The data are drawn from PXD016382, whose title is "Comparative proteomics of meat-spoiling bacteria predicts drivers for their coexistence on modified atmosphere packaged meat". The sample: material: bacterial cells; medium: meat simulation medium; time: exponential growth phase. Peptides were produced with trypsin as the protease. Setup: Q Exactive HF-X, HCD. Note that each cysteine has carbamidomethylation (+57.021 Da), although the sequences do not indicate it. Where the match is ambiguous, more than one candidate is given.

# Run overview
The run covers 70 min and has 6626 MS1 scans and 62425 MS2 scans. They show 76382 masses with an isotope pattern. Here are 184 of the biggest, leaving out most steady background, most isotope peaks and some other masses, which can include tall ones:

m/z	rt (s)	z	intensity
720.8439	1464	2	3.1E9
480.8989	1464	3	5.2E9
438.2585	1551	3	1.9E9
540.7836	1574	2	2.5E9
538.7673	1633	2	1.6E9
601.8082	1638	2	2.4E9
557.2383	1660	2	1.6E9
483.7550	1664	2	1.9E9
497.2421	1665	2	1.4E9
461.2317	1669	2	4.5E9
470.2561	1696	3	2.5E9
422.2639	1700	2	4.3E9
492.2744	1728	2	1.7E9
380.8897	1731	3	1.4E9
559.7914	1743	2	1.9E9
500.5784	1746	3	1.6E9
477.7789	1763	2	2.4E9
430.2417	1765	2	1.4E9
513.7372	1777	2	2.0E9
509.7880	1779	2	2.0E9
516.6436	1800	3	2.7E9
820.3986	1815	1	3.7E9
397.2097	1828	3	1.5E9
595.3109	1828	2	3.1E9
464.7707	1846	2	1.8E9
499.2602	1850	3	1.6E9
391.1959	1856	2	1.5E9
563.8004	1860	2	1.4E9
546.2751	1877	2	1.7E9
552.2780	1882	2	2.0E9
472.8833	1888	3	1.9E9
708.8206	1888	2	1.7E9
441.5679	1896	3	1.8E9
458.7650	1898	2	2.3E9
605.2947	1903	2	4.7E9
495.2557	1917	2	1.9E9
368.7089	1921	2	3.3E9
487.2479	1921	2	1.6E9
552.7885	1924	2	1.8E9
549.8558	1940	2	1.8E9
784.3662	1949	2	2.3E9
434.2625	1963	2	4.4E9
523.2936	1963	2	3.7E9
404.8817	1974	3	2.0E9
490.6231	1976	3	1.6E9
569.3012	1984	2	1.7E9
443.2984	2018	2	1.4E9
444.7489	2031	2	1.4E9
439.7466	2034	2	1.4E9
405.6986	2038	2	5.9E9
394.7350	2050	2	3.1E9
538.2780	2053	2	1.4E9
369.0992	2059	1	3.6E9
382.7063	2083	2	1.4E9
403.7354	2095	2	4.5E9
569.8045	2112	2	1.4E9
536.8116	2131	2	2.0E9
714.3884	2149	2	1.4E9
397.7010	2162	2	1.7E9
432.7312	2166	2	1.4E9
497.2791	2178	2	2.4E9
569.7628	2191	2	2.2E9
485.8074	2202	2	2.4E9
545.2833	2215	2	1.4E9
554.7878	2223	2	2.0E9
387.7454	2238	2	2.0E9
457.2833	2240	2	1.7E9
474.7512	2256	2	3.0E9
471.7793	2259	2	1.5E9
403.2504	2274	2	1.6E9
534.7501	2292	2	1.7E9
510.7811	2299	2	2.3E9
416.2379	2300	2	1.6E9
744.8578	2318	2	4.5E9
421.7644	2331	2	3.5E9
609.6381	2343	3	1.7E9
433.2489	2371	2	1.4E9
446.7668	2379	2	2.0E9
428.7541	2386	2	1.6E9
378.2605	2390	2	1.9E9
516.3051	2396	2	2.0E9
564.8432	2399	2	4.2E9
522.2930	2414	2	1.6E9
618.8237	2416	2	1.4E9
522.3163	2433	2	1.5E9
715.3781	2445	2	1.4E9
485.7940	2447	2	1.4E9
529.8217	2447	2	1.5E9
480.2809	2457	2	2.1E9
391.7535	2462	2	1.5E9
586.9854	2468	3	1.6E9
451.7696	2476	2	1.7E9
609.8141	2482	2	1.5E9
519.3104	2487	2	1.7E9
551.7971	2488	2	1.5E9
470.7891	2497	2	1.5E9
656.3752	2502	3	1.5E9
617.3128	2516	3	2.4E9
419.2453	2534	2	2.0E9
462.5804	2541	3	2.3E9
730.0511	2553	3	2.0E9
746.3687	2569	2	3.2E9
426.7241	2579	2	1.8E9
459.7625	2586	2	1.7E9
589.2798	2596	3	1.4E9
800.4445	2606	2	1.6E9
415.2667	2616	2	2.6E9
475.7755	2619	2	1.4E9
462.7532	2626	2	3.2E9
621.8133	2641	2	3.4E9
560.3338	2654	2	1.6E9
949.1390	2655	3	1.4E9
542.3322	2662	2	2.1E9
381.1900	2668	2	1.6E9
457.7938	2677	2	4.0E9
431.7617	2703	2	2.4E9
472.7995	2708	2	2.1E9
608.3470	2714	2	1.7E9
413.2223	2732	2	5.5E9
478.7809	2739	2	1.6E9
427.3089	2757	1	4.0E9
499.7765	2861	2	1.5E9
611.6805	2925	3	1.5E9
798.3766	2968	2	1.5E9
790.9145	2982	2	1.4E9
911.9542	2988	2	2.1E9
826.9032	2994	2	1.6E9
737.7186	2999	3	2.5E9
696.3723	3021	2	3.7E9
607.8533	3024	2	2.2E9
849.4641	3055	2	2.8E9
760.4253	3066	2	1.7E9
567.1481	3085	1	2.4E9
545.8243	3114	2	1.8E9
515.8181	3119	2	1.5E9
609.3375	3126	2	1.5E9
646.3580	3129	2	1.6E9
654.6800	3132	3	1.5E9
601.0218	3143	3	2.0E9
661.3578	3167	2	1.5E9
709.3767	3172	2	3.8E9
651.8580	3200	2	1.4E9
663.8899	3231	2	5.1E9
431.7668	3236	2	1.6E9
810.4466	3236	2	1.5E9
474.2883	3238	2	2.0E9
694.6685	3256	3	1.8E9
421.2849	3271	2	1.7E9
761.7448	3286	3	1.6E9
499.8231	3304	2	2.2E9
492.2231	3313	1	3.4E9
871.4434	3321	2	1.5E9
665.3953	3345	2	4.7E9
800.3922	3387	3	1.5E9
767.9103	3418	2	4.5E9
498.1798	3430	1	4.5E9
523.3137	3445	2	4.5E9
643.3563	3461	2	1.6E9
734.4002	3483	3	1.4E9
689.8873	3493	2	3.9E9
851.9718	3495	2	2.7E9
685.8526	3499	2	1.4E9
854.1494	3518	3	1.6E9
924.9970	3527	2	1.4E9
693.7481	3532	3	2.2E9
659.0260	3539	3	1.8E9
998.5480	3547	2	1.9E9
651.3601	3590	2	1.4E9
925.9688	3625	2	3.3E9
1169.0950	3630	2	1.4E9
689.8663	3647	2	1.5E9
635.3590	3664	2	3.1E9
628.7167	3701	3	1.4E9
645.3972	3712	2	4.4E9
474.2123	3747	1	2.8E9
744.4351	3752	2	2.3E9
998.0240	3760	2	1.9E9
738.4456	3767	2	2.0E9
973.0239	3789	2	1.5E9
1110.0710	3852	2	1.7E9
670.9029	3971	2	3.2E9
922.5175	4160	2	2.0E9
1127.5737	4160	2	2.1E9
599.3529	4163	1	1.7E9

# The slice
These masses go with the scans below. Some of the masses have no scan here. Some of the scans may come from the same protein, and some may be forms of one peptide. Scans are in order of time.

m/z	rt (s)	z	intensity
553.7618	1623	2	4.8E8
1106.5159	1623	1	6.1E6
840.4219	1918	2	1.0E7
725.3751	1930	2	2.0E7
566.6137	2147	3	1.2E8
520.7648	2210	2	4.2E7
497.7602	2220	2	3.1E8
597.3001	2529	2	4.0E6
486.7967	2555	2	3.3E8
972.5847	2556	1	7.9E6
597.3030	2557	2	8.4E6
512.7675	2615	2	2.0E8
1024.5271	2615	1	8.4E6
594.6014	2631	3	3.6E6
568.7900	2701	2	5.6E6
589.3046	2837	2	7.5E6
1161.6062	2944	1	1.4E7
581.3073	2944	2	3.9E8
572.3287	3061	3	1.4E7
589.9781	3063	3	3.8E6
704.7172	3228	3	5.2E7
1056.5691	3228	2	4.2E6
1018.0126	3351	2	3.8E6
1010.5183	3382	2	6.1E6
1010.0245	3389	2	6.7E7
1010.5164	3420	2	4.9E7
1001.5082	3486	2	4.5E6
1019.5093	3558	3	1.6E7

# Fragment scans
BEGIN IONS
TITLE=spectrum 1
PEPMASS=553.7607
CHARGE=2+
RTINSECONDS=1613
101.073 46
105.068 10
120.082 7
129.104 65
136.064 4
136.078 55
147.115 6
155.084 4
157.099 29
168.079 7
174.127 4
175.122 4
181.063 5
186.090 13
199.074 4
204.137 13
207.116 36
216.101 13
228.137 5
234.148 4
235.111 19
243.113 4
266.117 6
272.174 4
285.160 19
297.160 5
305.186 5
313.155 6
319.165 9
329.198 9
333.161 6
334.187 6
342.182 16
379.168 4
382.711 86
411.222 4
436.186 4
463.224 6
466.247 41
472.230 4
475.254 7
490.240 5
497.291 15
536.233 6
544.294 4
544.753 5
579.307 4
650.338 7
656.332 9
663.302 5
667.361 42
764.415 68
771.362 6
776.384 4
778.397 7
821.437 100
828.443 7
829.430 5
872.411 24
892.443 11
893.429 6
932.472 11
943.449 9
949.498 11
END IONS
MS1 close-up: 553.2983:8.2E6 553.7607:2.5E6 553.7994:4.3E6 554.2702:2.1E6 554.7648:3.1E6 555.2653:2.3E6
Candidates:
- YATDTSYASK, 99%
From: Peptidoglycan hydrolase (RAK27_15350, A0AAW9KA68)
Assignments:
129.104 → y1-18
136.078 → immonium Y
207.116 → a2
872.411 → y8
235.111 → b2
656.332 → y6
943.449 → y9
771.362 → y7
147.115 → y1
463.224 → y9-18(2+)
544.753 → parent-18(2+)
305.186 → y3
472.230 → y9(2+)
234.148 → y2

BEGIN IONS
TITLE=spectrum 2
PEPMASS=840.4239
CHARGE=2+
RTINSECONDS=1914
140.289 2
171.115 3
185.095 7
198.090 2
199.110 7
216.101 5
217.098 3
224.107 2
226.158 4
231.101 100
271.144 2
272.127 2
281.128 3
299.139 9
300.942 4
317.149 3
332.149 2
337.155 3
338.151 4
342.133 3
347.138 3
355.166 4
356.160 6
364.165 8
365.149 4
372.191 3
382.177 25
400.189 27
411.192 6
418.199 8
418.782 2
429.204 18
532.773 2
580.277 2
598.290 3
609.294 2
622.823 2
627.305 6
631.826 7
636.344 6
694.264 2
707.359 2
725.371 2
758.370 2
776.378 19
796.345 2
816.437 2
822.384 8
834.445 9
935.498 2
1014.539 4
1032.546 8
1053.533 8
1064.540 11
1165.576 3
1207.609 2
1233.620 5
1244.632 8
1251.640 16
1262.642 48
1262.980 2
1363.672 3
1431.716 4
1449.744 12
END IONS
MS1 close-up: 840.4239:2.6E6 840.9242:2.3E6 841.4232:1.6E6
Candidates:
- GGTTTPTPKPDPTPTPD, 99%
From: Peptidoglycan hydrolase (RAK27_15350, A0AAW9KA68)
Assignments:
231.101 → y2
1262.642 → y12
400.189 → b5-18
429.204 → y4
1251.640 → b13
1449.744 → b15
1064.540 → y10
299.139 → b4-18
418.199 → b5
1053.533 → b11
1244.632 → y12-18
631.826 → y12(2+)
199.110 → int. TP
636.344 → int. PTPKPD
627.305 → y6
411.192 → y4-18
216.101 → b3
1233.620 → b13-18
1431.716 → b15-18
226.158 → int. PK
171.115 → int. TP-28
598.290 → b7-18
317.149 → b4
332.149 → y3
532.773 → y10(2+)
198.090 → b3-18
725.371 → b15(2+)
609.294 → y6-18
622.823 → y12-18(2+)

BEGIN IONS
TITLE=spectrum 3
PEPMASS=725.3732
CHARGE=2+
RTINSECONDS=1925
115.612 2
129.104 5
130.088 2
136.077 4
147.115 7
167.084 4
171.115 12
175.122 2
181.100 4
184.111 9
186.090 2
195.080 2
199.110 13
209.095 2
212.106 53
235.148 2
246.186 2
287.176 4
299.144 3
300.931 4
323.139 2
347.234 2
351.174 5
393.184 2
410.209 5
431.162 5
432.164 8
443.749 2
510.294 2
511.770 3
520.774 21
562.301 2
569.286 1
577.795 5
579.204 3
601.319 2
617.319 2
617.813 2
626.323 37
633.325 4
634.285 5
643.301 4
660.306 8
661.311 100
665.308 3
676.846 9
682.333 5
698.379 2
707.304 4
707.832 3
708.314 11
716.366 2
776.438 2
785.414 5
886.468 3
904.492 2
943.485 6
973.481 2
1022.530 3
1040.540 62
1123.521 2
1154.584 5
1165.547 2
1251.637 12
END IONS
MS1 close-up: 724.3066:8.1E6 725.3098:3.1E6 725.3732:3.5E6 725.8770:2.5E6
Candidates:
- PTPNPGTSSTYTVK, 99%
From: Peptidoglycan hydrolase (RAK27_15350, A0AAW9KA68)
Assignments:
1040.540 → y10
212.106 → int. PN
626.323 → y12(2+)
520.774 → y10(2+)
199.110 → b2
171.115 → a2
1251.637 → y12
184.111 → int. PN-28
676.846 → y13(2+)
147.115 → y1
943.485 → y9
1154.584 → y11
410.209 → b4
577.795 → y11(2+)
785.414 → y7
129.104 → y1-18
136.077 → immonium Y
181.100 → b2-18
511.770 → y10-18(2+)
886.468 → y8
1022.530 → y10-18
698.379 → y6
617.813 → y12-17(2+)
716.366 → parent-18(2+)
393.184 → b4-17
130.088 → y1-17
347.234 → y3
617.319 → y12-18(2+)
510.294 → y4
246.186 → y2
569.286 → y11-17(2+)

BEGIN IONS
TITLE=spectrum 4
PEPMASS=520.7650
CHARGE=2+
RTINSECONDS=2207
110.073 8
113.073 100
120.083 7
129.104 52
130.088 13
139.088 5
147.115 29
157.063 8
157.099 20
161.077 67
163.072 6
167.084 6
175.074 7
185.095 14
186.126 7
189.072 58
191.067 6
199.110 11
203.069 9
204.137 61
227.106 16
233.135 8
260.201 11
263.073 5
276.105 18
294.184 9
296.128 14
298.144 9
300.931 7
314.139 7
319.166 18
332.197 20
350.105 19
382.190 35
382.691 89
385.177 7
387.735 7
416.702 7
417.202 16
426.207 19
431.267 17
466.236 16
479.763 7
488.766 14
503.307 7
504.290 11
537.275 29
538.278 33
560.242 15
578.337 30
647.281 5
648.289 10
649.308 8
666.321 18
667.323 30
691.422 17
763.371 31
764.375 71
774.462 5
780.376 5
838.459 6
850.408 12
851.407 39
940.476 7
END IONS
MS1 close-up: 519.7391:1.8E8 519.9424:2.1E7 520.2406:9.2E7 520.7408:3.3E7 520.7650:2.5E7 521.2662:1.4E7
Candidates:
- SDM[Oxidation]IFVGQK, 90%
From: Peptidoglycan hydrolase (RAK27_15350, A0AAW9KA68)
Assignments:
129.104 → y1-18
578.337 → y5
147.115 → y1
332.197 → y3
350.105 → b3
691.422 → y6
431.267 → y4
488.766 → parent-64(2+)
130.088 → y1-17
203.069 → b2
175.074 → a2
120.083 → immonium F
838.459 → y7
774.462 → y7-64
Probably co-isolated: GMSPEAFDGK, 2+, precursor 519.74. Ions: b2 189.072, y2 204.137, b3 276.105, y3 319.166, y4 466.236, y5 537.275, y6 666.321, y7 763.371, y8 850.408

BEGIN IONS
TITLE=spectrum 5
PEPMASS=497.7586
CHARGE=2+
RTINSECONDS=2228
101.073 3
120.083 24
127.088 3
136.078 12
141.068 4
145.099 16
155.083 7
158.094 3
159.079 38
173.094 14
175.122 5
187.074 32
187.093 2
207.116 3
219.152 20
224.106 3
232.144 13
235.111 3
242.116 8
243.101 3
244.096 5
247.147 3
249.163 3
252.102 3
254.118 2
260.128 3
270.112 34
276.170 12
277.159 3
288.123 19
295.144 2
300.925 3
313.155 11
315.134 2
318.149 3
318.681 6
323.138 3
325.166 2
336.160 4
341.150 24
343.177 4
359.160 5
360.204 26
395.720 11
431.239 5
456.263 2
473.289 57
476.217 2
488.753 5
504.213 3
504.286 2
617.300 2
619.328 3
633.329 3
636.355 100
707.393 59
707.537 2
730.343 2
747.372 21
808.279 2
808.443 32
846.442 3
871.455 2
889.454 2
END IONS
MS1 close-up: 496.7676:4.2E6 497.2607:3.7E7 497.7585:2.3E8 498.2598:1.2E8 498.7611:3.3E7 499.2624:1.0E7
Candidates:
- DATAYLQGR, 99%
From: Peptidoglycan hydrolase (RAK27_15350, A0AAW9KA68)
Assignments:
636.355 → y5
707.393 → y6
473.289 → y4
159.079 → a2
270.112 → b3-18
187.074 → b2
808.443 → y7
360.204 → y3
341.150 → b4-18
288.123 → b3
145.099 → int. AT-28
173.094 → int. AT
232.144 → y2
136.078 → immonium Y
395.720 → y7-18(2+)
155.083 → int. AT-18
318.681 → y5(2+)
488.753 → parent-18(2+)
359.160 → b4
175.122 → y1
431.239 → y8-18(2+)
343.177 → y3-17
336.160 → int. TAY
318.149 → int. TAY-18
260.128 → a3
504.213 → b5-18
101.073 → immonium Q
249.163 → int. YL-28
277.159 → int. YL
235.111 → int. AY
158.094 → y1-17
207.116 → int. AY-28
619.328 → y5-17
617.300 → b6-18
456.263 → y4-17
Probably co-isolated: FVNELDTR, 2+, precursor 497.26. Ions: b2 247.147, y2 276.170, y4 504.286, y5 633.329, y6 747.372, y7 846.442

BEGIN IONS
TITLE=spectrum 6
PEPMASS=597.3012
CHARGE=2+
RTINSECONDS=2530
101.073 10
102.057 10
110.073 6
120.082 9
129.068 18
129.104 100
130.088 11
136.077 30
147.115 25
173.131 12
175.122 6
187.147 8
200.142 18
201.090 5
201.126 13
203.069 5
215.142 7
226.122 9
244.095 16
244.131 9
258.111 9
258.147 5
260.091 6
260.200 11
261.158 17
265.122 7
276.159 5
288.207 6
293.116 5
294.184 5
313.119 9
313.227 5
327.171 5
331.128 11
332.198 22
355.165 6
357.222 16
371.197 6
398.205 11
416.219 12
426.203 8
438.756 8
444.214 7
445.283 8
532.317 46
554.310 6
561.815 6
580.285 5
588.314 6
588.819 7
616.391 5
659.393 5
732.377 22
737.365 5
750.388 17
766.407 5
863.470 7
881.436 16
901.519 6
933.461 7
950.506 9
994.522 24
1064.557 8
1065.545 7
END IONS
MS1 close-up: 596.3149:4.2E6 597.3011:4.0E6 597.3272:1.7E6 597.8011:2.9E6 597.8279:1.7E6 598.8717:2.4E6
Candidates:
- AGDSLW[Dioxidation]SIANK, 90%
From: Peptidoglycan hydrolase (RAK27_15350, A0AAW9KA68)
Assignments:
129.104 → y1-18
532.317 → y5
147.115 → y1
732.377 → y6-18
332.198 → y3
129.068 → b2
261.158 → y2
750.388 → y6
244.095 → b3
416.219 → a5
130.088 → y1-17
331.128 → b4
101.073 → a2
950.506 → y8
313.119 → b4-18
244.131 → y2-17
426.203 → b5-18
445.283 → y4
1065.545 → y9
444.214 → b5
863.470 → y7
260.091 → int. GDS
258.147 → y5-17(2+)

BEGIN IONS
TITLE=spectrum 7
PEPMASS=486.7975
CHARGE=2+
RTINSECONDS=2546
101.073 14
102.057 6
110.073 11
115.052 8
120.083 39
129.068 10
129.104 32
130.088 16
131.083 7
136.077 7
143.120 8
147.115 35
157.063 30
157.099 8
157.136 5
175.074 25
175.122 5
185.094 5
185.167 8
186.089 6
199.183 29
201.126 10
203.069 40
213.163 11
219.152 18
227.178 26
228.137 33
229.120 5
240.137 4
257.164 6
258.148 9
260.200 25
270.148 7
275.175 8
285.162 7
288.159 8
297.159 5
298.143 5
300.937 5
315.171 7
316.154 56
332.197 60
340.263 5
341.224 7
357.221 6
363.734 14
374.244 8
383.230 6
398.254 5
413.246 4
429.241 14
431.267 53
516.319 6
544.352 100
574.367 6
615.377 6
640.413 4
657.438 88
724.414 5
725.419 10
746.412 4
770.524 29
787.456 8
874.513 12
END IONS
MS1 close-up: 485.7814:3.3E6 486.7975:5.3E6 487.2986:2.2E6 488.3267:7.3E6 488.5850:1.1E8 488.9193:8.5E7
Candidates:
- SDIILVGQK, 99%
From: Peptidoglycan hydrolase (RAK27_15350, A0AAW9KA68)
Assignments:
544.352 → y5
657.438 → y6
332.197 → y3
316.154 → b3
431.267 → y4
203.069 → b2
147.115 → y1
129.104 → y1-18
199.183 → int. II-28
770.524 → y7
227.178 → int. II
175.074 → a2
130.088 → y1-17
429.241 → b4
101.073 → immonium Q
213.163 → int. LV
201.126 → int. DI-28
258.148 → y2-17
275.175 → y2
157.099 → int. VG
288.159 → a3
185.167 → int. LV-28
315.171 → y3-17
186.089 → int. GQ
257.164 → y2-18
340.263 → int. IIL
229.120 → int. DI
298.143 → b3-18
640.413 → y6-17

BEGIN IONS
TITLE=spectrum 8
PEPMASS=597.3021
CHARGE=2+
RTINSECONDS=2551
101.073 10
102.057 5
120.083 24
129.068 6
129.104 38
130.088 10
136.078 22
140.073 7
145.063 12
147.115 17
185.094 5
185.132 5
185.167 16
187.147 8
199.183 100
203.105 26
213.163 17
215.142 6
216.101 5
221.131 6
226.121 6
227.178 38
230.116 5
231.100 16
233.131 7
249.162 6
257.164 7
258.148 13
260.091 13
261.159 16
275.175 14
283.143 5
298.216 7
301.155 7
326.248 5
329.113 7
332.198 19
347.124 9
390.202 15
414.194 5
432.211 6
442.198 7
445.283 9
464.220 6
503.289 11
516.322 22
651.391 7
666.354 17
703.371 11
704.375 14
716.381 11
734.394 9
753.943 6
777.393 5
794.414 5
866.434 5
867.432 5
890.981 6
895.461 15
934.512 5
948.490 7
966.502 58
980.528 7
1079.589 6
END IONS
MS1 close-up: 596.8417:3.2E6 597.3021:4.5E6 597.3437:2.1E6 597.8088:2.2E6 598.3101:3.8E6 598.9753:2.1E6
Candidates:
- SGDSLW[Dioxidation]AIANK, 90%
From: Peptidoglycan hydrolase (RAK27_15350, A0AAW9KA68)
Assignments:
129.104 → y1-18
516.322 → y5
332.198 → y3
147.115 → y1
261.159 → y2
260.091 → b3
145.063 → b2
130.088 → y1-17
734.394 → y6
347.124 → b4
445.283 → y4
329.113 → b4-18
442.198 → b5-18
934.512 → y8

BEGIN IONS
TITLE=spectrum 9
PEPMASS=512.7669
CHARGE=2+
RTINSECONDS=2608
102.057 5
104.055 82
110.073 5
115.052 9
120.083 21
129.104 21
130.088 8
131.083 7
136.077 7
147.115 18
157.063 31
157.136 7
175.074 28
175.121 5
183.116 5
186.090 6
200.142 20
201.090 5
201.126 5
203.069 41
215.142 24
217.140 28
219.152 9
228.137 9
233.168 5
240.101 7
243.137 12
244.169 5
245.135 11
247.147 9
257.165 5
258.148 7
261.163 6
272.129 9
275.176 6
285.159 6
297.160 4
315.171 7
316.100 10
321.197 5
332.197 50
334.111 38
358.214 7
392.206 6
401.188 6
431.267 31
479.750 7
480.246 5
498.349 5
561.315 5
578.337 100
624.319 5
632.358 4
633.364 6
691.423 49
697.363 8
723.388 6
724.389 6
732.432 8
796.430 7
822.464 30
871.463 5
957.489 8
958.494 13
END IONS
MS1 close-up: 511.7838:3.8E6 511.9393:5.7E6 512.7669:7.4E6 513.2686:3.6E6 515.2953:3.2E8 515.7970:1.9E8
Against scan 4, this peptide measures about 16.00 Da lighter. Shared peaks include scan 4's b2, y1, y3, y4, y5 and y6. Moved by the same mass: that scan's b3 to 334.111, y7 to 822.464.
Candidates:
- SDMIFVGQK, 99%
From: Peptidoglycan hydrolase (RAK27_15350, A0AAW9KA68)
Assignments:
578.337 → y5
104.055 → immonium M
332.197 → y3
691.423 → y6
203.069 → b2
334.111 → b3
431.267 → y4
822.464 → y7
217.140 → int. MI-28
175.074 → a2
120.083 → immonium F
129.104 → y1-18
147.115 → y1
245.135 → int. MI
316.100 → b3-18
219.152 → int. FV-28
247.147 → int. FV
130.088 → y1-17
315.171 → y3-17
258.148 → y2-17
261.163 → int. IF
392.206 → int. MIF
275.176 → y2
285.159 → int. VGQ
186.090 → int. GQ
233.168 → int. IF-28
561.315 → y5-17
257.165 → y2-18

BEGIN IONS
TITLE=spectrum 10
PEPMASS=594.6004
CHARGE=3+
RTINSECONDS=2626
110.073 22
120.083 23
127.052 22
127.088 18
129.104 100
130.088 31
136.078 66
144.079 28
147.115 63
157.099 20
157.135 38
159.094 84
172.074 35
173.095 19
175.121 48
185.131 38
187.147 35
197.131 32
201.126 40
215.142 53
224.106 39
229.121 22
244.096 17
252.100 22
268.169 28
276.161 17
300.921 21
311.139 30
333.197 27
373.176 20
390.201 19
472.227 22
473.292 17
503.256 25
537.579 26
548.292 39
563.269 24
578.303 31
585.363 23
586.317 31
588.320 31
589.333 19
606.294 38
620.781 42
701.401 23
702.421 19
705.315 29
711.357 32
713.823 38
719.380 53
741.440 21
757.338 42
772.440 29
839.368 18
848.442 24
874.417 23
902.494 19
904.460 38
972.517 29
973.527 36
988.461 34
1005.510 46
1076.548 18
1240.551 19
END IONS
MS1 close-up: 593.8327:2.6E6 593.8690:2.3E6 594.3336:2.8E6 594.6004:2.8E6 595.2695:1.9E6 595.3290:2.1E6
Candidates:
- NGPSWN[Deamidated]HNYYSGAWK, 98%
From: Peptidoglycan hydrolase (RAK27_15350, A0AAW9KA68)
Assignments:
129.104 → y1-18
159.094 → immonium W
136.078 → immonium Y
147.115 → y1
620.781 → y10(2+)
757.338 → y12(2+)
548.292 → y5
713.823 → y11(2+)
172.074 → b2
988.461 → y8
711.357 → y6
130.088 → y1-17
705.315 → y11-17(2+)
144.079 → a2
333.197 → y2
537.579 → y13(3+)
563.269 → y9(2+)
874.417 → y7
110.073 → immonium H
252.100 → b3-17
1240.551 → y10

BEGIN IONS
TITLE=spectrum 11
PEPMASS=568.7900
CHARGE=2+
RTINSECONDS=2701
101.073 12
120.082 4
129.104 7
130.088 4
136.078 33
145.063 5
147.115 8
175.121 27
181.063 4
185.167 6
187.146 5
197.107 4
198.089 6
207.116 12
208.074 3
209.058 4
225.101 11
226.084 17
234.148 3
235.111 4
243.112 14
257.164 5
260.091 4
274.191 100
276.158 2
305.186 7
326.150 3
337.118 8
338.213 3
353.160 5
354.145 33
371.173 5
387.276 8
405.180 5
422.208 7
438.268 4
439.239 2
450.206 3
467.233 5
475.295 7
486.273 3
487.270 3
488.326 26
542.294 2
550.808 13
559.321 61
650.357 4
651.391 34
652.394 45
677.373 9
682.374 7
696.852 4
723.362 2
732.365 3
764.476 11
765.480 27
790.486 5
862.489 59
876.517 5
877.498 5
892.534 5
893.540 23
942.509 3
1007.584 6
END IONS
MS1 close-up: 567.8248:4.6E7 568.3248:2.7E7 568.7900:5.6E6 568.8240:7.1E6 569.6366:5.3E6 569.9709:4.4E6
Candidates:
- SGDSLW[Oxidation]GIASK, 40%
- something unlisted, 60%
From: Peptidoglycan hydrolase (RAK27_15350, A0AAW9KA68), if the peptide is right
Assignments:
677.373 → y6
147.115 → y1
475.295 → y5
129.104 → y1-18
305.186 → y3
877.498 → y8
145.063 → b2
130.088 → y1-17
260.091 → b3
234.148 → y2

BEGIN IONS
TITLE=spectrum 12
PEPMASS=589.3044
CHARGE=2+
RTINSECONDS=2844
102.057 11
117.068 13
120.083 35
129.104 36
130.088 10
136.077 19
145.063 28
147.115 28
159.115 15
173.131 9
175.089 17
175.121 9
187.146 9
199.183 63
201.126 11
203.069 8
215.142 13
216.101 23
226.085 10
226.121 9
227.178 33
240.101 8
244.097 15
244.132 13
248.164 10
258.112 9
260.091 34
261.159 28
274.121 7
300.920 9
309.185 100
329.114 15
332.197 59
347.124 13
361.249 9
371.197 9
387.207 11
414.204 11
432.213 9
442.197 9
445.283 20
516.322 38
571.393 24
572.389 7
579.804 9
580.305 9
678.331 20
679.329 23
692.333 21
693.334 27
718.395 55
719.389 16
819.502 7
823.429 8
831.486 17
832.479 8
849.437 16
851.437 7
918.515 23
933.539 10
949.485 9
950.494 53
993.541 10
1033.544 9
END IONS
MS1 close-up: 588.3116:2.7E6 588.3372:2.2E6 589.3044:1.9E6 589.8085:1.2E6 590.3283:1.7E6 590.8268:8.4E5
Relative to scan 8, this peptide measures about 16.00 Da lighter. The peaks in common include scan 8's b2, b3, b4, y1, y2, y3, y4 and y5. Shifted by that mass: that scan's y6 to 718.395, y8 to 918.515.
Candidates:
- SGDSLW[Oxidation]AIANK, 90%
From: Peptidoglycan hydrolase (RAK27_15350, A0AAW9KA68)
Assignments:
332.197 → y3
718.395 → y6
516.322 → y5
129.104 → y1-18
260.091 → b3
261.159 → y2
147.115 → y1
145.063 → b2
918.515 → y8
445.283 → y4
831.486 → y7
329.114 → b4-18
244.132 → y2-17
117.068 → a2
347.124 → b4
387.207 → int. LW[Oxidation]A
130.088 → y1-17
442.197 → b5-18
580.305 → parent-18(2+)
1033.544 → y9

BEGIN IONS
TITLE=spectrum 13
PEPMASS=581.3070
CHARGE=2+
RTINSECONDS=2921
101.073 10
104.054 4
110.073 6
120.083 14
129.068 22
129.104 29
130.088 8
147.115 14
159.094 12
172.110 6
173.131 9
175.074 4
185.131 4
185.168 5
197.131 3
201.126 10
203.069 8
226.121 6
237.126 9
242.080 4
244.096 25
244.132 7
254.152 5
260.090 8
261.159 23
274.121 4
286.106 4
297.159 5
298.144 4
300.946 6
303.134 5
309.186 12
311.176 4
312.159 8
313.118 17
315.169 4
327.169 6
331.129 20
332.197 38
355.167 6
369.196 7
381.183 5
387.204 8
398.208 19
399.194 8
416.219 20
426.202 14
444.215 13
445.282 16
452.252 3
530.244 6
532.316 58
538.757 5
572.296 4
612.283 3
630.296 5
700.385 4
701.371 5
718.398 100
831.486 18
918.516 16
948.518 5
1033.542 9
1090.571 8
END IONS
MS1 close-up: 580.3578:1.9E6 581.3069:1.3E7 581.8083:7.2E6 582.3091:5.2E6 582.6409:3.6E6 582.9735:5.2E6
Relative to scan 6, the neutral mass is about 31.99 Da lighter. Recurring here: scan 6's b3, b4, b5, y1, y2, y3, y4 and y5. Shifted by that mass: that scan's y6 to 718.398, y7 to 831.486, y8 to 918.516, y9 to 1033.542.
Candidates:
- AGDSLWSIANK, 99%
From: Peptidoglycan hydrolase (RAK27_15350, A0AAW9KA68)
Assignments:
718.398 → y6
532.316 → y5
332.197 → y3
129.104 → y1-18
244.096 → b3
261.159 → y2
129.068 → b2
331.129 → b4
416.219 → a5
831.486 → y7
313.118 → b4-18
918.516 → y8
445.282 → y4
147.115 → y1
426.202 → b5-18
444.215 → b5
159.094 → immonium W
201.126 → int. SL
101.073 → a2
173.131 → int. SL-28
1033.542 → y9
260.090 → int. GDS
203.069 → int. DS
130.088 → y1-17
1090.571 → y10
244.132 → y2-17
303.134 → a4
701.371 → y6-17
630.296 → b6
185.131 → int. IA
175.074 → int. DS-28
242.080 → int. GDS-18
572.296 → parent-18(2+)
700.385 → y6-18
274.121 → int. WS
315.169 → y3-17
612.283 → b6-18

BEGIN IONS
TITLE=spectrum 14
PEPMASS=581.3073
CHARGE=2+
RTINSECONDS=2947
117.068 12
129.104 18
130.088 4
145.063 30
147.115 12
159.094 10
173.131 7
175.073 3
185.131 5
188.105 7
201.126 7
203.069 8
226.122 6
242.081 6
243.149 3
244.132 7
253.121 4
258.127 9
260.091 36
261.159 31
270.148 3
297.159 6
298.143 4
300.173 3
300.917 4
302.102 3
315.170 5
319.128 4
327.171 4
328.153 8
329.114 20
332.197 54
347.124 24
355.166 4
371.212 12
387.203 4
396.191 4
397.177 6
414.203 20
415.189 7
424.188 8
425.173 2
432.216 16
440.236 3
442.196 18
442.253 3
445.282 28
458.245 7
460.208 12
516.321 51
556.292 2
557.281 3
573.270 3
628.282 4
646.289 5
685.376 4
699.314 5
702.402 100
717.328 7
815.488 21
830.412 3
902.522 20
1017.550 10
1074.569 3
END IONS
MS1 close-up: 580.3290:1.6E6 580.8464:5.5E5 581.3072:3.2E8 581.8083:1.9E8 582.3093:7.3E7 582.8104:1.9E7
Relative to scan 12, the neutral mass is about 15.99 Da lighter. Recurring here: scan 12's b2, b3, b4, y1, y2, y3, y4 and y5. Shifted by that mass: scan 12's y6 to 702.402, y7 to 815.488, y8 to 902.522, y9 to 1017.550.
Candidates:
- SGDSLWAIANK, 99%
From: Peptidoglycan hydrolase (RAK27_15350, A0AAW9KA68)
Assignments:
702.402 → y6
332.197 → y3
516.321 → y5
260.091 → b3
261.159 → y2
145.063 → b2
445.282 → y4
347.124 → b4
815.488 → y7
902.522 → y8
329.114 → b4-18
129.104 → y1-18
442.196 → b5-18
432.216 → a5
147.115 → y1
117.068 → a2
371.212 → int. LWA
460.208 → b5
1017.550 → y9
159.094 → immonium W
258.127 → int. WA
203.069 → int. DS
244.132 → y2-17
173.131 → int. SL-28
201.126 → int. SL
458.245 → int. SLWA
717.328 → b7
242.081 → b3-18
646.289 → b6
699.314 → b7-18
185.131 → int. AI
315.170 → y3-17
628.282 → b6-18
319.128 → a4
130.088 → y1-17
685.376 → y6-17
1074.569 → y10
300.173 → int. LW
175.073 → int. DS-28
442.253 → int. WAIA
830.412 → b8
243.149 → y2-18

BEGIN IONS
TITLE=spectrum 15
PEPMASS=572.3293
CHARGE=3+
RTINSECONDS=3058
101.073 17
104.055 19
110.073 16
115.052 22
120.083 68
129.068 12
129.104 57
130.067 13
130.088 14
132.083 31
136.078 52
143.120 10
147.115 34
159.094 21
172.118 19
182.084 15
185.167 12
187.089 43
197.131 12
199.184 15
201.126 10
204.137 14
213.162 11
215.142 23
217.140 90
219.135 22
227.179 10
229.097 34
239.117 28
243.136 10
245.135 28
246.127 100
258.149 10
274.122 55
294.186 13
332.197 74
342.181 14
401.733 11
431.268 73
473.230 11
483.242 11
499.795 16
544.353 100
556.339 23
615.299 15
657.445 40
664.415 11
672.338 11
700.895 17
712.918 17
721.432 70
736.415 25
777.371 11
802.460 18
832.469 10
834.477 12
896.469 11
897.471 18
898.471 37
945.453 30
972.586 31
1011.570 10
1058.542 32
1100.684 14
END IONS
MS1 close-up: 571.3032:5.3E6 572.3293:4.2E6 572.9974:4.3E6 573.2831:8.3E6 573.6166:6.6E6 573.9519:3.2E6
Compared with scan 7, this peptide measures about 742.39 Da heavier. Recurring here: that scan's y1, y3, y4 and y5. Moved by the same mass: that scan's b2 to 945.453 (b8 here), b3 to 1058.542 (b9 here).
Candidates:
- SWNNLKSDIILVGQK, 99%
From: Peptidoglycan hydrolase (RAK27_15350, A0AAW9KA68)
Assignments:
544.353 → y5
246.127 → a2
332.197 → y3
431.268 → y4
721.432 → y13(2+)
129.104 → y1-18
274.122 → b2
229.097 → int. NN
147.115 → y1
1058.542 → b9
972.586 → y9
945.453 → b8
159.094 → immonium W
101.073 → immonium Q
712.918 → y13-17(2+)
615.299 → b5
199.184 → int. II-28
1100.684 → y10
130.088 → y1-17
342.181 → int. NNL
185.167 → int. LV-28
664.415 → y12(2+)
473.230 → b8(2+)
213.162 → int. LV
227.179 → int. II
258.149 → y2-17

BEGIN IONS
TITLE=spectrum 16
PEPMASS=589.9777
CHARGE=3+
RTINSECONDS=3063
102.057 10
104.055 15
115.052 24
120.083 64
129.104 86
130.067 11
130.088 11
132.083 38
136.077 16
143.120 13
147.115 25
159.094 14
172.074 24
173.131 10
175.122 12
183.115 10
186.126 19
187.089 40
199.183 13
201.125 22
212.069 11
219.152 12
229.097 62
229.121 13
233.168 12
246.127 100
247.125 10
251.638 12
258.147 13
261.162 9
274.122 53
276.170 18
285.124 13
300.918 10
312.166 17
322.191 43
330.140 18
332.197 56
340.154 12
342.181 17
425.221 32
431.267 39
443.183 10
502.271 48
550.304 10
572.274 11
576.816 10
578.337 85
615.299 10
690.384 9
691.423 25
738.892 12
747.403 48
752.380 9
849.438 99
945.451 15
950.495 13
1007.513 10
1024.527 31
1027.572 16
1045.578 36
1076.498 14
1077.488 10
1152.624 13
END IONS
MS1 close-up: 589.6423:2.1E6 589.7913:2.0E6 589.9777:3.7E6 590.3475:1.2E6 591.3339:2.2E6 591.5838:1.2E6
Candidates:
- SWNNLKSDMIFVGQK selected as M+1, 99%
From: Peptidoglycan hydrolase (RAK27_15350, A0AAW9KA68)
Assignments:
246.127 → a2
129.104 → y1-18
578.337 → y5
120.083 → immonium F
229.097 → int. NN
332.197 → y3
274.122 → b2
747.403 → y13(2+)
431.267 → y4
1024.527 → y9
147.115 → y1
691.423 → y6
342.181 → int. NNL
104.055 → immonium M
945.451 → b8
159.094 → immonium W
1076.498 → b9
1152.624 → y10
258.147 → y2-17
738.892 → y13-17(2+)
233.168 → int. IF-28
130.088 → y1-17
576.816 → y10(2+)
615.299 → b5
261.162 → int. IF
690.384 → y12(2+)

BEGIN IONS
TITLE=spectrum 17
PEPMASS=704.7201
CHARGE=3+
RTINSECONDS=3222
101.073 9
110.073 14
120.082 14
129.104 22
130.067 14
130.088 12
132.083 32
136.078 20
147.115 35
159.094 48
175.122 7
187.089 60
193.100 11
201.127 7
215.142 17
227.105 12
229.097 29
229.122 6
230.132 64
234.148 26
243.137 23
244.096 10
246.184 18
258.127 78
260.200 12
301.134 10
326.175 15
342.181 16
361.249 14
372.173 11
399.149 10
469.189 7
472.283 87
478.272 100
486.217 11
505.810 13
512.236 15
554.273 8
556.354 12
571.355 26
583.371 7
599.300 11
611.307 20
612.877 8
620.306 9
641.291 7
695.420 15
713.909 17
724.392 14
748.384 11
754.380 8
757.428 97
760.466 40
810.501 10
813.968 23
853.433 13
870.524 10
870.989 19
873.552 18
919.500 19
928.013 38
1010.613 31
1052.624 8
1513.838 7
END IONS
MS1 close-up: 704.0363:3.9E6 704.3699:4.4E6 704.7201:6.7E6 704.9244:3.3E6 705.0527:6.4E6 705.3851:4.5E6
Candidates:
- AWNNLSSDTIHIGQTLTIK, 99%
From: Peptidoglycan hydrolase (RAK27_15350, A0AAW9KA68)
Assignments:
757.428 → y14(2+)
258.127 → b2
230.132 → a2
159.094 → immonium W
760.466 → y7
928.013 → y17(2+)
147.115 → y1
1010.613 → y9
229.097 → int. NN
813.968 → y15(2+)
129.104 → y1-18
919.500 → y17-17(2+)
870.989 → y16(2+)
873.552 → y8
215.142 → int. TI
713.909 → y13(2+)
342.181 → int. NNL
361.249 → y3
110.073 → immonium H
505.810 → y9(2+)
130.088 → y1-17
260.200 → y2
486.217 → b4
599.300 → b5
372.173 → b3
301.134 → int. WN
101.073 → immonium Q
620.306 → b11(2+)
612.877 → y11(2+)
469.189 → b4-17
201.127 → int. LS
1513.838 → y14
Probably co-isolated: TCHIVLEGSDQLWVPEVK, 3+, precursor 704.04. Ions: y2 246.184, b3 399.149, y4 472.283, b4 512.236, y5 571.355, b5 611.307, b6 724.392, b7 853.433, y7 870.524

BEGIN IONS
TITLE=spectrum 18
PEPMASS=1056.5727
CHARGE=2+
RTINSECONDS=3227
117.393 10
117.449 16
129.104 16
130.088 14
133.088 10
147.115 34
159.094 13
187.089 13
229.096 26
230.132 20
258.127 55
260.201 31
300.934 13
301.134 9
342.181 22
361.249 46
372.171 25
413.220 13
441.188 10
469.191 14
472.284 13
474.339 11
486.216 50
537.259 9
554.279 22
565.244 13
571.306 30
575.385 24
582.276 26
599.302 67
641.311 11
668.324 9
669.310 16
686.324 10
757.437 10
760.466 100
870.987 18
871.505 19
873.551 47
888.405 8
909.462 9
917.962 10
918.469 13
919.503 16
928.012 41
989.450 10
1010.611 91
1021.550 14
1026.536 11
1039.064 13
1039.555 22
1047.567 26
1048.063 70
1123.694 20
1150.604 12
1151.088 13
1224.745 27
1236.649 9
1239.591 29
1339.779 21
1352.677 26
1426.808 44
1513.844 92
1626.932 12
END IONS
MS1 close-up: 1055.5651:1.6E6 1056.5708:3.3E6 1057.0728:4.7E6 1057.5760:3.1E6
Same neutral mass as scan 17, at another charge and at about the same time. Recurring here: that scan's y2, y3, y7, y8, y9, y14, y16(2+) and y17(2+).
Candidates:
- AWNNLSSDTIHIGQTLTIK, 99%
From: Peptidoglycan hydrolase (RAK27_15350, A0AAW9KA68)
Assignments:
760.466 → y7
1513.844 → y14
1010.611 → y9
1048.063 → parent-17(2+)
599.302 → b5
258.127 → b2
486.216 → b4
873.551 → y8
361.249 → y3
1426.808 → y13
928.012 → y17(2+)
147.115 → y1
260.201 → y2
571.306 → a5
1239.591 → b11
1224.745 → y11
1047.567 → parent-18(2+)
229.096 → int. NN
582.276 → b5-17
1352.677 → b12
372.171 → b3
575.385 → y5
342.181 → int. NNL
1339.779 → y12
230.132 → a2
1123.694 → y10
870.987 → y16(2+)
129.104 → y1-18
669.310 → b6-17
919.503 → y17-17(2+)
130.088 → y1-17
469.191 → b4-17
918.469 → b17-17(2+)
159.094 → immonium W
1626.932 → y15
474.339 → y4
917.962 → b17-18(2+)
989.450 → b9
301.134 → int. WN
668.324 → b6-18

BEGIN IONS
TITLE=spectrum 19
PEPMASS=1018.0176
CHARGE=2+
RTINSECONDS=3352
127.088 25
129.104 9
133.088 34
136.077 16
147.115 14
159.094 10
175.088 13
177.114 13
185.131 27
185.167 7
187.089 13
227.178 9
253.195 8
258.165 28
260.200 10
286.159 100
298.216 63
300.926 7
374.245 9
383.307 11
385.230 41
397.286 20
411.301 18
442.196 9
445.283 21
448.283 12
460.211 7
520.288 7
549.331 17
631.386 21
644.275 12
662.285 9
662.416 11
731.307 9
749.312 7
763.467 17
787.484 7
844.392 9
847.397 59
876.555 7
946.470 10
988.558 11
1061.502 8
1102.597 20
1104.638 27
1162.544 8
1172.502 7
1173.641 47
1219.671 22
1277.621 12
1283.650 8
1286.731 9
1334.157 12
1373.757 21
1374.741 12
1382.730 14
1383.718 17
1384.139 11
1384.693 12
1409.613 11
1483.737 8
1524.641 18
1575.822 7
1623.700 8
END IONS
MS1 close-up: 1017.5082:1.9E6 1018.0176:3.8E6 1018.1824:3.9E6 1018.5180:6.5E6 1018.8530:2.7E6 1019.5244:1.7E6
Candidates:
- SGDSLW[Oxidation]SIANSNGVSVANLK, 90%
From: Peptidoglycan hydrolase (RAK27_15350, A0AAW9KA68)
Assignments:
1173.641 → y12
631.386 → y6
445.283 → y4
1373.757 → y14
1102.597 → y11
147.115 → y1
644.275 → b6-18
988.558 → y10
260.200 → y2
159.094 → immonium W
1286.731 → y13
731.307 → b7-18
374.245 → y3
442.196 → b5-18
129.104 → y1-18
662.285 → b6
844.392 → b8-18
460.211 → b5
1575.822 → y15
787.484 → y8
749.312 → b7

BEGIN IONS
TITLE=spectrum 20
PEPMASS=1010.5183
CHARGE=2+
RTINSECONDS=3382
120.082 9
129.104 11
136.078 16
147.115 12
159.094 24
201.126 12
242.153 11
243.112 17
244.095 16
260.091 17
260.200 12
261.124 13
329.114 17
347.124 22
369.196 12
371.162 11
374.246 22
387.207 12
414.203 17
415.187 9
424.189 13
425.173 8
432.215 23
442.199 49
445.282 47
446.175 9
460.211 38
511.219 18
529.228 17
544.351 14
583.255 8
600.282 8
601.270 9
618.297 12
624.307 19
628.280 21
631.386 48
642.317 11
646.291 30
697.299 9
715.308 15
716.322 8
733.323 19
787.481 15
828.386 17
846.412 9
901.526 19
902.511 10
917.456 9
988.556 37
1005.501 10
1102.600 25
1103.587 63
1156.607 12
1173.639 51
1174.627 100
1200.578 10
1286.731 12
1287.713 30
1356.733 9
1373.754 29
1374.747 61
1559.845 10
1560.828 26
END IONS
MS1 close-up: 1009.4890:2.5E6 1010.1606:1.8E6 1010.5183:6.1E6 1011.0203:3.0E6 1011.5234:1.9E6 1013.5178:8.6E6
Against scan 19, this peptide measures about 15.00 Da lighter. Shared peaks include that scan's b5, y1, y2, y3, y4, y6, y8 and y10. Shifted by that mass: that scan's y15 to 1560.828.
Candidates:
- SGDSLWSIAN[Deamidated]SNGVSVANLK, 95%
From: Peptidoglycan hydrolase (RAK27_15350, A0AAW9KA68)
Assignments:
1174.627 → y12
1103.587 → y11
1374.747 → y14
442.199 → b5-18
631.386 → y6
445.282 → y4
460.211 → b5
988.556 → y10
1287.713 → y13
646.291 → b6
1560.828 → y15
159.094 → immonium W
432.215 → a5
374.246 → y3
347.124 → b4
628.280 → b6-18
901.526 → y9
733.323 → b7
260.091 → b3
329.114 → b4-18
715.308 → b7-18
787.481 → y8
544.351 → y5
260.200 → y2
618.297 → a6
201.126 → int. SL
147.115 → y1
387.207 → int. SLW
1156.607 → y12-18
369.196 → int. SLW-18
129.104 → y1-18
1356.733 → y14-18
846.412 → b8
917.456 → b9

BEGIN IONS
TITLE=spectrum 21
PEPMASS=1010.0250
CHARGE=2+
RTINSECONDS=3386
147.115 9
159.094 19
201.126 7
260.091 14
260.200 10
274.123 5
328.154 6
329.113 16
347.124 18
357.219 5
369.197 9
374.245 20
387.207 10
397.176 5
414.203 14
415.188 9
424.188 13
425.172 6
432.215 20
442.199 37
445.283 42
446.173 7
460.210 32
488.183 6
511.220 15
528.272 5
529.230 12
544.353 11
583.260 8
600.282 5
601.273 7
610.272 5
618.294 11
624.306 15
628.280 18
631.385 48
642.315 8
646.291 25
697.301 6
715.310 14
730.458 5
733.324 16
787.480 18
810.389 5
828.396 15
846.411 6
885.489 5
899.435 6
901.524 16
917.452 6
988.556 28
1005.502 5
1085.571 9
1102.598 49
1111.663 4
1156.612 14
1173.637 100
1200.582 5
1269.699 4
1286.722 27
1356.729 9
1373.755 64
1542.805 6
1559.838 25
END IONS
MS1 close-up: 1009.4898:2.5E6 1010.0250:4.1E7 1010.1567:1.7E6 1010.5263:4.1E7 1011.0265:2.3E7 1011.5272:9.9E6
Compared with scan 20, this peptide measures about 0.99 Da lighter. Recurring here: scan 20's y2, y3, y4, y5, y6, y8, y9 and y10. Shifted by that mass: that scan's y11 to 1102.598, y12 to 1173.637, y13 to 1286.722, y14 to 1373.755, y15 to 1559.838.
Candidates:
- SGDSLWSIANSNGVSVANLK, 99%
From: Peptidoglycan hydrolase (RAK27_15350, A0AAW9KA68)
Assignments:
1173.637 → y12
1373.755 → y14
1102.598 → y11
631.385 → y6
445.283 → y4
442.199 → b5-18
460.210 → b5
988.556 → y10
1286.722 → y13
646.291 → b6
1559.838 → y15
374.245 → y3
432.215 → a5
159.094 → immonium W
347.124 → b4
787.480 → y8
628.280 → b6-18
901.524 → y9
733.324 → b7
329.113 → b4-18
828.396 → b8-18
1156.612 → y12-17
715.310 → b7-18
260.091 → b3
618.294 → a6
544.353 → y5
387.207 → int. SLW
260.200 → y2
1356.729 → y14-17
369.197 → int. SLW-18
147.115 → y1
1085.571 → y11-17
201.126 → int. SL
846.411 → b8
899.435 → b9-18
1542.805 → y15-17
917.452 → b9
274.123 → int. WS
357.219 → y3-17
730.458 → y7
1269.699 → y13-17

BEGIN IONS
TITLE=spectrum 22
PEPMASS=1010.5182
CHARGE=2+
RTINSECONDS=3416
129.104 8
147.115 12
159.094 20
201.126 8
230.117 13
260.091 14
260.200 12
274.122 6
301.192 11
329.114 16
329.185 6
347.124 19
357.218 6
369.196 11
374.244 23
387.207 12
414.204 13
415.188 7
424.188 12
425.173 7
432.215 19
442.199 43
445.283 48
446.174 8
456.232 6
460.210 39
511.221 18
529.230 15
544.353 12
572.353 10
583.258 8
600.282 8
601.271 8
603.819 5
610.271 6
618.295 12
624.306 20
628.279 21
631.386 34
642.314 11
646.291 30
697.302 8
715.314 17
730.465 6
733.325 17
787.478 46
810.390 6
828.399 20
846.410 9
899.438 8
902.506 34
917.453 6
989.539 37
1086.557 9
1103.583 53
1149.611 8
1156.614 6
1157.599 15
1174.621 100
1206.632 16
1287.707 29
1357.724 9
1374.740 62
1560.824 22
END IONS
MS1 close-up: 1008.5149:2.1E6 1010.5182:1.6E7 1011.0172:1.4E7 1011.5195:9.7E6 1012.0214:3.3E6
The same precursor as scan 20. A modification may sit on another residue here, which would move the fragments between the two sites. The peaks in common include scan 20's y5, y6, y8, y11, y12, y13, y14 and y15.
Candidates:
- SGDSLWSIANSN[Deamidated]GVSVANLK, 99%
From: Peptidoglycan hydrolase (RAK27_15350, A0AAW9KA68)
Assignments:
1174.621 → y12
1374.740 → y14
1103.583 → y11
445.283 → y4
787.478 → y8
442.199 → b5-18
460.210 → b5
989.539 → y10
902.506 → y9
631.386 → y6
646.291 → b6
1287.707 → y13
374.244 → y3
1560.824 → y15
628.279 → b6-18
159.094 → immonium W
828.399 → b8-18
347.124 → b4
432.215 → a5
715.314 → b7-18
733.325 → b7
329.114 → b4-18
1157.599 → y12-17
260.091 → b3
260.200 → y2
618.295 → a6
544.353 → y5
147.115 → y1
387.207 → int. SLW
369.196 → int. SLW-18
1357.724 → y14-17
846.410 → b8
1086.557 → y11-17
129.104 → y1-18
201.126 → int. SL
899.438 → b9-18
917.453 → b9
274.122 → int. WS
1156.614 → y12-18
357.218 → y3-17

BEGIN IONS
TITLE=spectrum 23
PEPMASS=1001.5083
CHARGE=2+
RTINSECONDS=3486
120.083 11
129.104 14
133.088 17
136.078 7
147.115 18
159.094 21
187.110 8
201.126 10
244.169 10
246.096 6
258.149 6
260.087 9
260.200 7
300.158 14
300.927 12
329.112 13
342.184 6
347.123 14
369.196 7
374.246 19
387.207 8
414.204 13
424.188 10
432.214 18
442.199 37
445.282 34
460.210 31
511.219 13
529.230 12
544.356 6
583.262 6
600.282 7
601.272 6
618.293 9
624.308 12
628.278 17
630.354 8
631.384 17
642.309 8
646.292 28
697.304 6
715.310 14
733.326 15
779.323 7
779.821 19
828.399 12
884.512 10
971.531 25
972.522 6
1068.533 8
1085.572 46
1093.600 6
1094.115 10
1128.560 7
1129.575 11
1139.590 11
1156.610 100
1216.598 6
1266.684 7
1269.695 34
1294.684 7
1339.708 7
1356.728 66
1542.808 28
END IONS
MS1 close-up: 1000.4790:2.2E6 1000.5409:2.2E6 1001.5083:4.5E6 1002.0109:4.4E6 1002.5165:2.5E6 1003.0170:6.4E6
Compared with scan 21, the neutral mass is about 17.03 Da lighter. Shared peaks include scan 21's b6, b7, y1, y2, y3, y4, y5 and y6. Shifted by that mass: that scan's y10 to 971.531, y11 to 1085.572, y12 to 1156.610, y13 to 1269.695, y14 to 1356.728.
Candidates:
- SGDSLWSIANSN[Ammonia-loss]GVSVANLK, 65%
- something unlisted, 35%
From: Peptidoglycan hydrolase (RAK27_15350, A0AAW9KA68), if the peptide is right
Assignments:
1156.610 → y12
1356.728 → y14
1085.572 → y11
442.199 → b5-18
445.282 → y4
1269.695 → y13
460.210 → b5
1542.808 → y15
646.292 → b6
971.531 → y10
159.094 → immonium W
374.246 → y3
432.214 → a5
147.115 → y1
628.278 → b6-18
631.384 → y6
733.326 → b7
347.123 → b4
715.310 → b7-18
129.104 → y1-18
329.112 → b4-18
828.399 → b8-18
1139.590 → y12-17
201.126 → int. SL
618.293 → a6
387.207 → int. SLW
187.110 → int. VS
1339.708 → y14-17
260.200 → y2
369.196 → int. SLW-18
258.149 → int. SVA
544.356 → y5

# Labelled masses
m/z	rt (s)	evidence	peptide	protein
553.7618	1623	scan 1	YATDTSYASK	Peptidoglycan hydrolase (A0AAW9KA68)
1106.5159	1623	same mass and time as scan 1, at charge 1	YATDTSYASK	Peptidoglycan hydrolase (A0AAW9KA68)
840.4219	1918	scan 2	GGTTTPTPKPDPTPTPD	Peptidoglycan hydrolase (A0AAW9KA68)
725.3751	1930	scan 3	PTPNPGTSSTYTVK	Peptidoglycan hydrolase (A0AAW9KA68)
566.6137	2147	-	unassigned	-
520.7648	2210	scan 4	SDM[Oxidation]IFVGQK	Peptidoglycan hydrolase (A0AAW9KA68)
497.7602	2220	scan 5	DATAYLQGR	Peptidoglycan hydrolase (A0AAW9KA68)
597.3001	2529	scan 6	AGDSLW[Dioxidation]SIANK	Peptidoglycan hydrolase (A0AAW9KA68)
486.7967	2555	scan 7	SDIILVGQK	Peptidoglycan hydrolase (A0AAW9KA68)
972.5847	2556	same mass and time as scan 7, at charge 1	SDIILVGQK	Peptidoglycan hydrolase (A0AAW9KA68)
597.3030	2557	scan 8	SGDSLW[Dioxidation]AIANK	Peptidoglycan hydrolase (A0AAW9KA68)
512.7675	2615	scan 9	SDMIFVGQK	Peptidoglycan hydrolase (A0AAW9KA68)
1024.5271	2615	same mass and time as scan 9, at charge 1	SDMIFVGQK	Peptidoglycan hydrolase (A0AAW9KA68)
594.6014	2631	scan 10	NGPSWN[Deamidated]HNYYSGAWK	Peptidoglycan hydrolase (A0AAW9KA68)
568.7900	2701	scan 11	SGDSLW[Oxidation]GIASK (only a guess)	Peptidoglycan hydrolase (A0AAW9KA68), if the peptide is right
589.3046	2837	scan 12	SGDSLW[Oxidation]AIANK	Peptidoglycan hydrolase (A0AAW9KA68)
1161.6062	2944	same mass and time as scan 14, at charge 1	SGDSLWAIANK	Peptidoglycan hydrolase (A0AAW9KA68)
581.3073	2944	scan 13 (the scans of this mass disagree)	AGDSLWSIANK	Peptidoglycan hydrolase (A0AAW9KA68)
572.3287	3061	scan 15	SWNNLKSDIILVGQK	Peptidoglycan hydrolase (A0AAW9KA68)
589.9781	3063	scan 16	SWNNLKSDMIFVGQK selected as M+1	Peptidoglycan hydrolase (A0AAW9KA68)
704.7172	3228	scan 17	AWNNLSSDTIHIGQTLTIK	Peptidoglycan hydrolase (A0AAW9KA68)
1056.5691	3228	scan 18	AWNNLSSDTIHIGQTLTIK	Peptidoglycan hydrolase (A0AAW9KA68)
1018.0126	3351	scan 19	SGDSLW[Oxidation]SIANSNGVSVANLK	Peptidoglycan hydrolase (A0AAW9KA68)
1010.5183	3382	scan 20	SGDSLWSIAN[Deamidated]SNGVSVANLK	Peptidoglycan hydrolase (A0AAW9KA68)
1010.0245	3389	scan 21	SGDSLWSIANSNGVSVANLK	Peptidoglycan hydrolase (A0AAW9KA68)
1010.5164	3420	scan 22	SGDSLWSIANSN[Deamidated]GVSVANLK	Peptidoglycan hydrolase (A0AAW9KA68)
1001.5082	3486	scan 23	SGDSLWSIANSN[Ammonia-loss]GVSVANLK (uncertain)	Peptidoglycan hydrolase (A0AAW9KA68), if the peptide is right
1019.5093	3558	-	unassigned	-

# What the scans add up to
- Scans 1, 2, 3, 4, 5, 6, 7, 8, 9, 10, 12, 13, 14, 15, 16, 17, 18, 19, 20, 21 and 22: 13 peptides of Peptidoglycan hydrolase (RAK27_15350, A0AAW9KA68). These scans cover residues 265-279, 287-305, 374-388, 393-434, 444-458, 496-506, 516-534 and 568-587 of its 809 residues. Scans 11 and 23 may belong here too.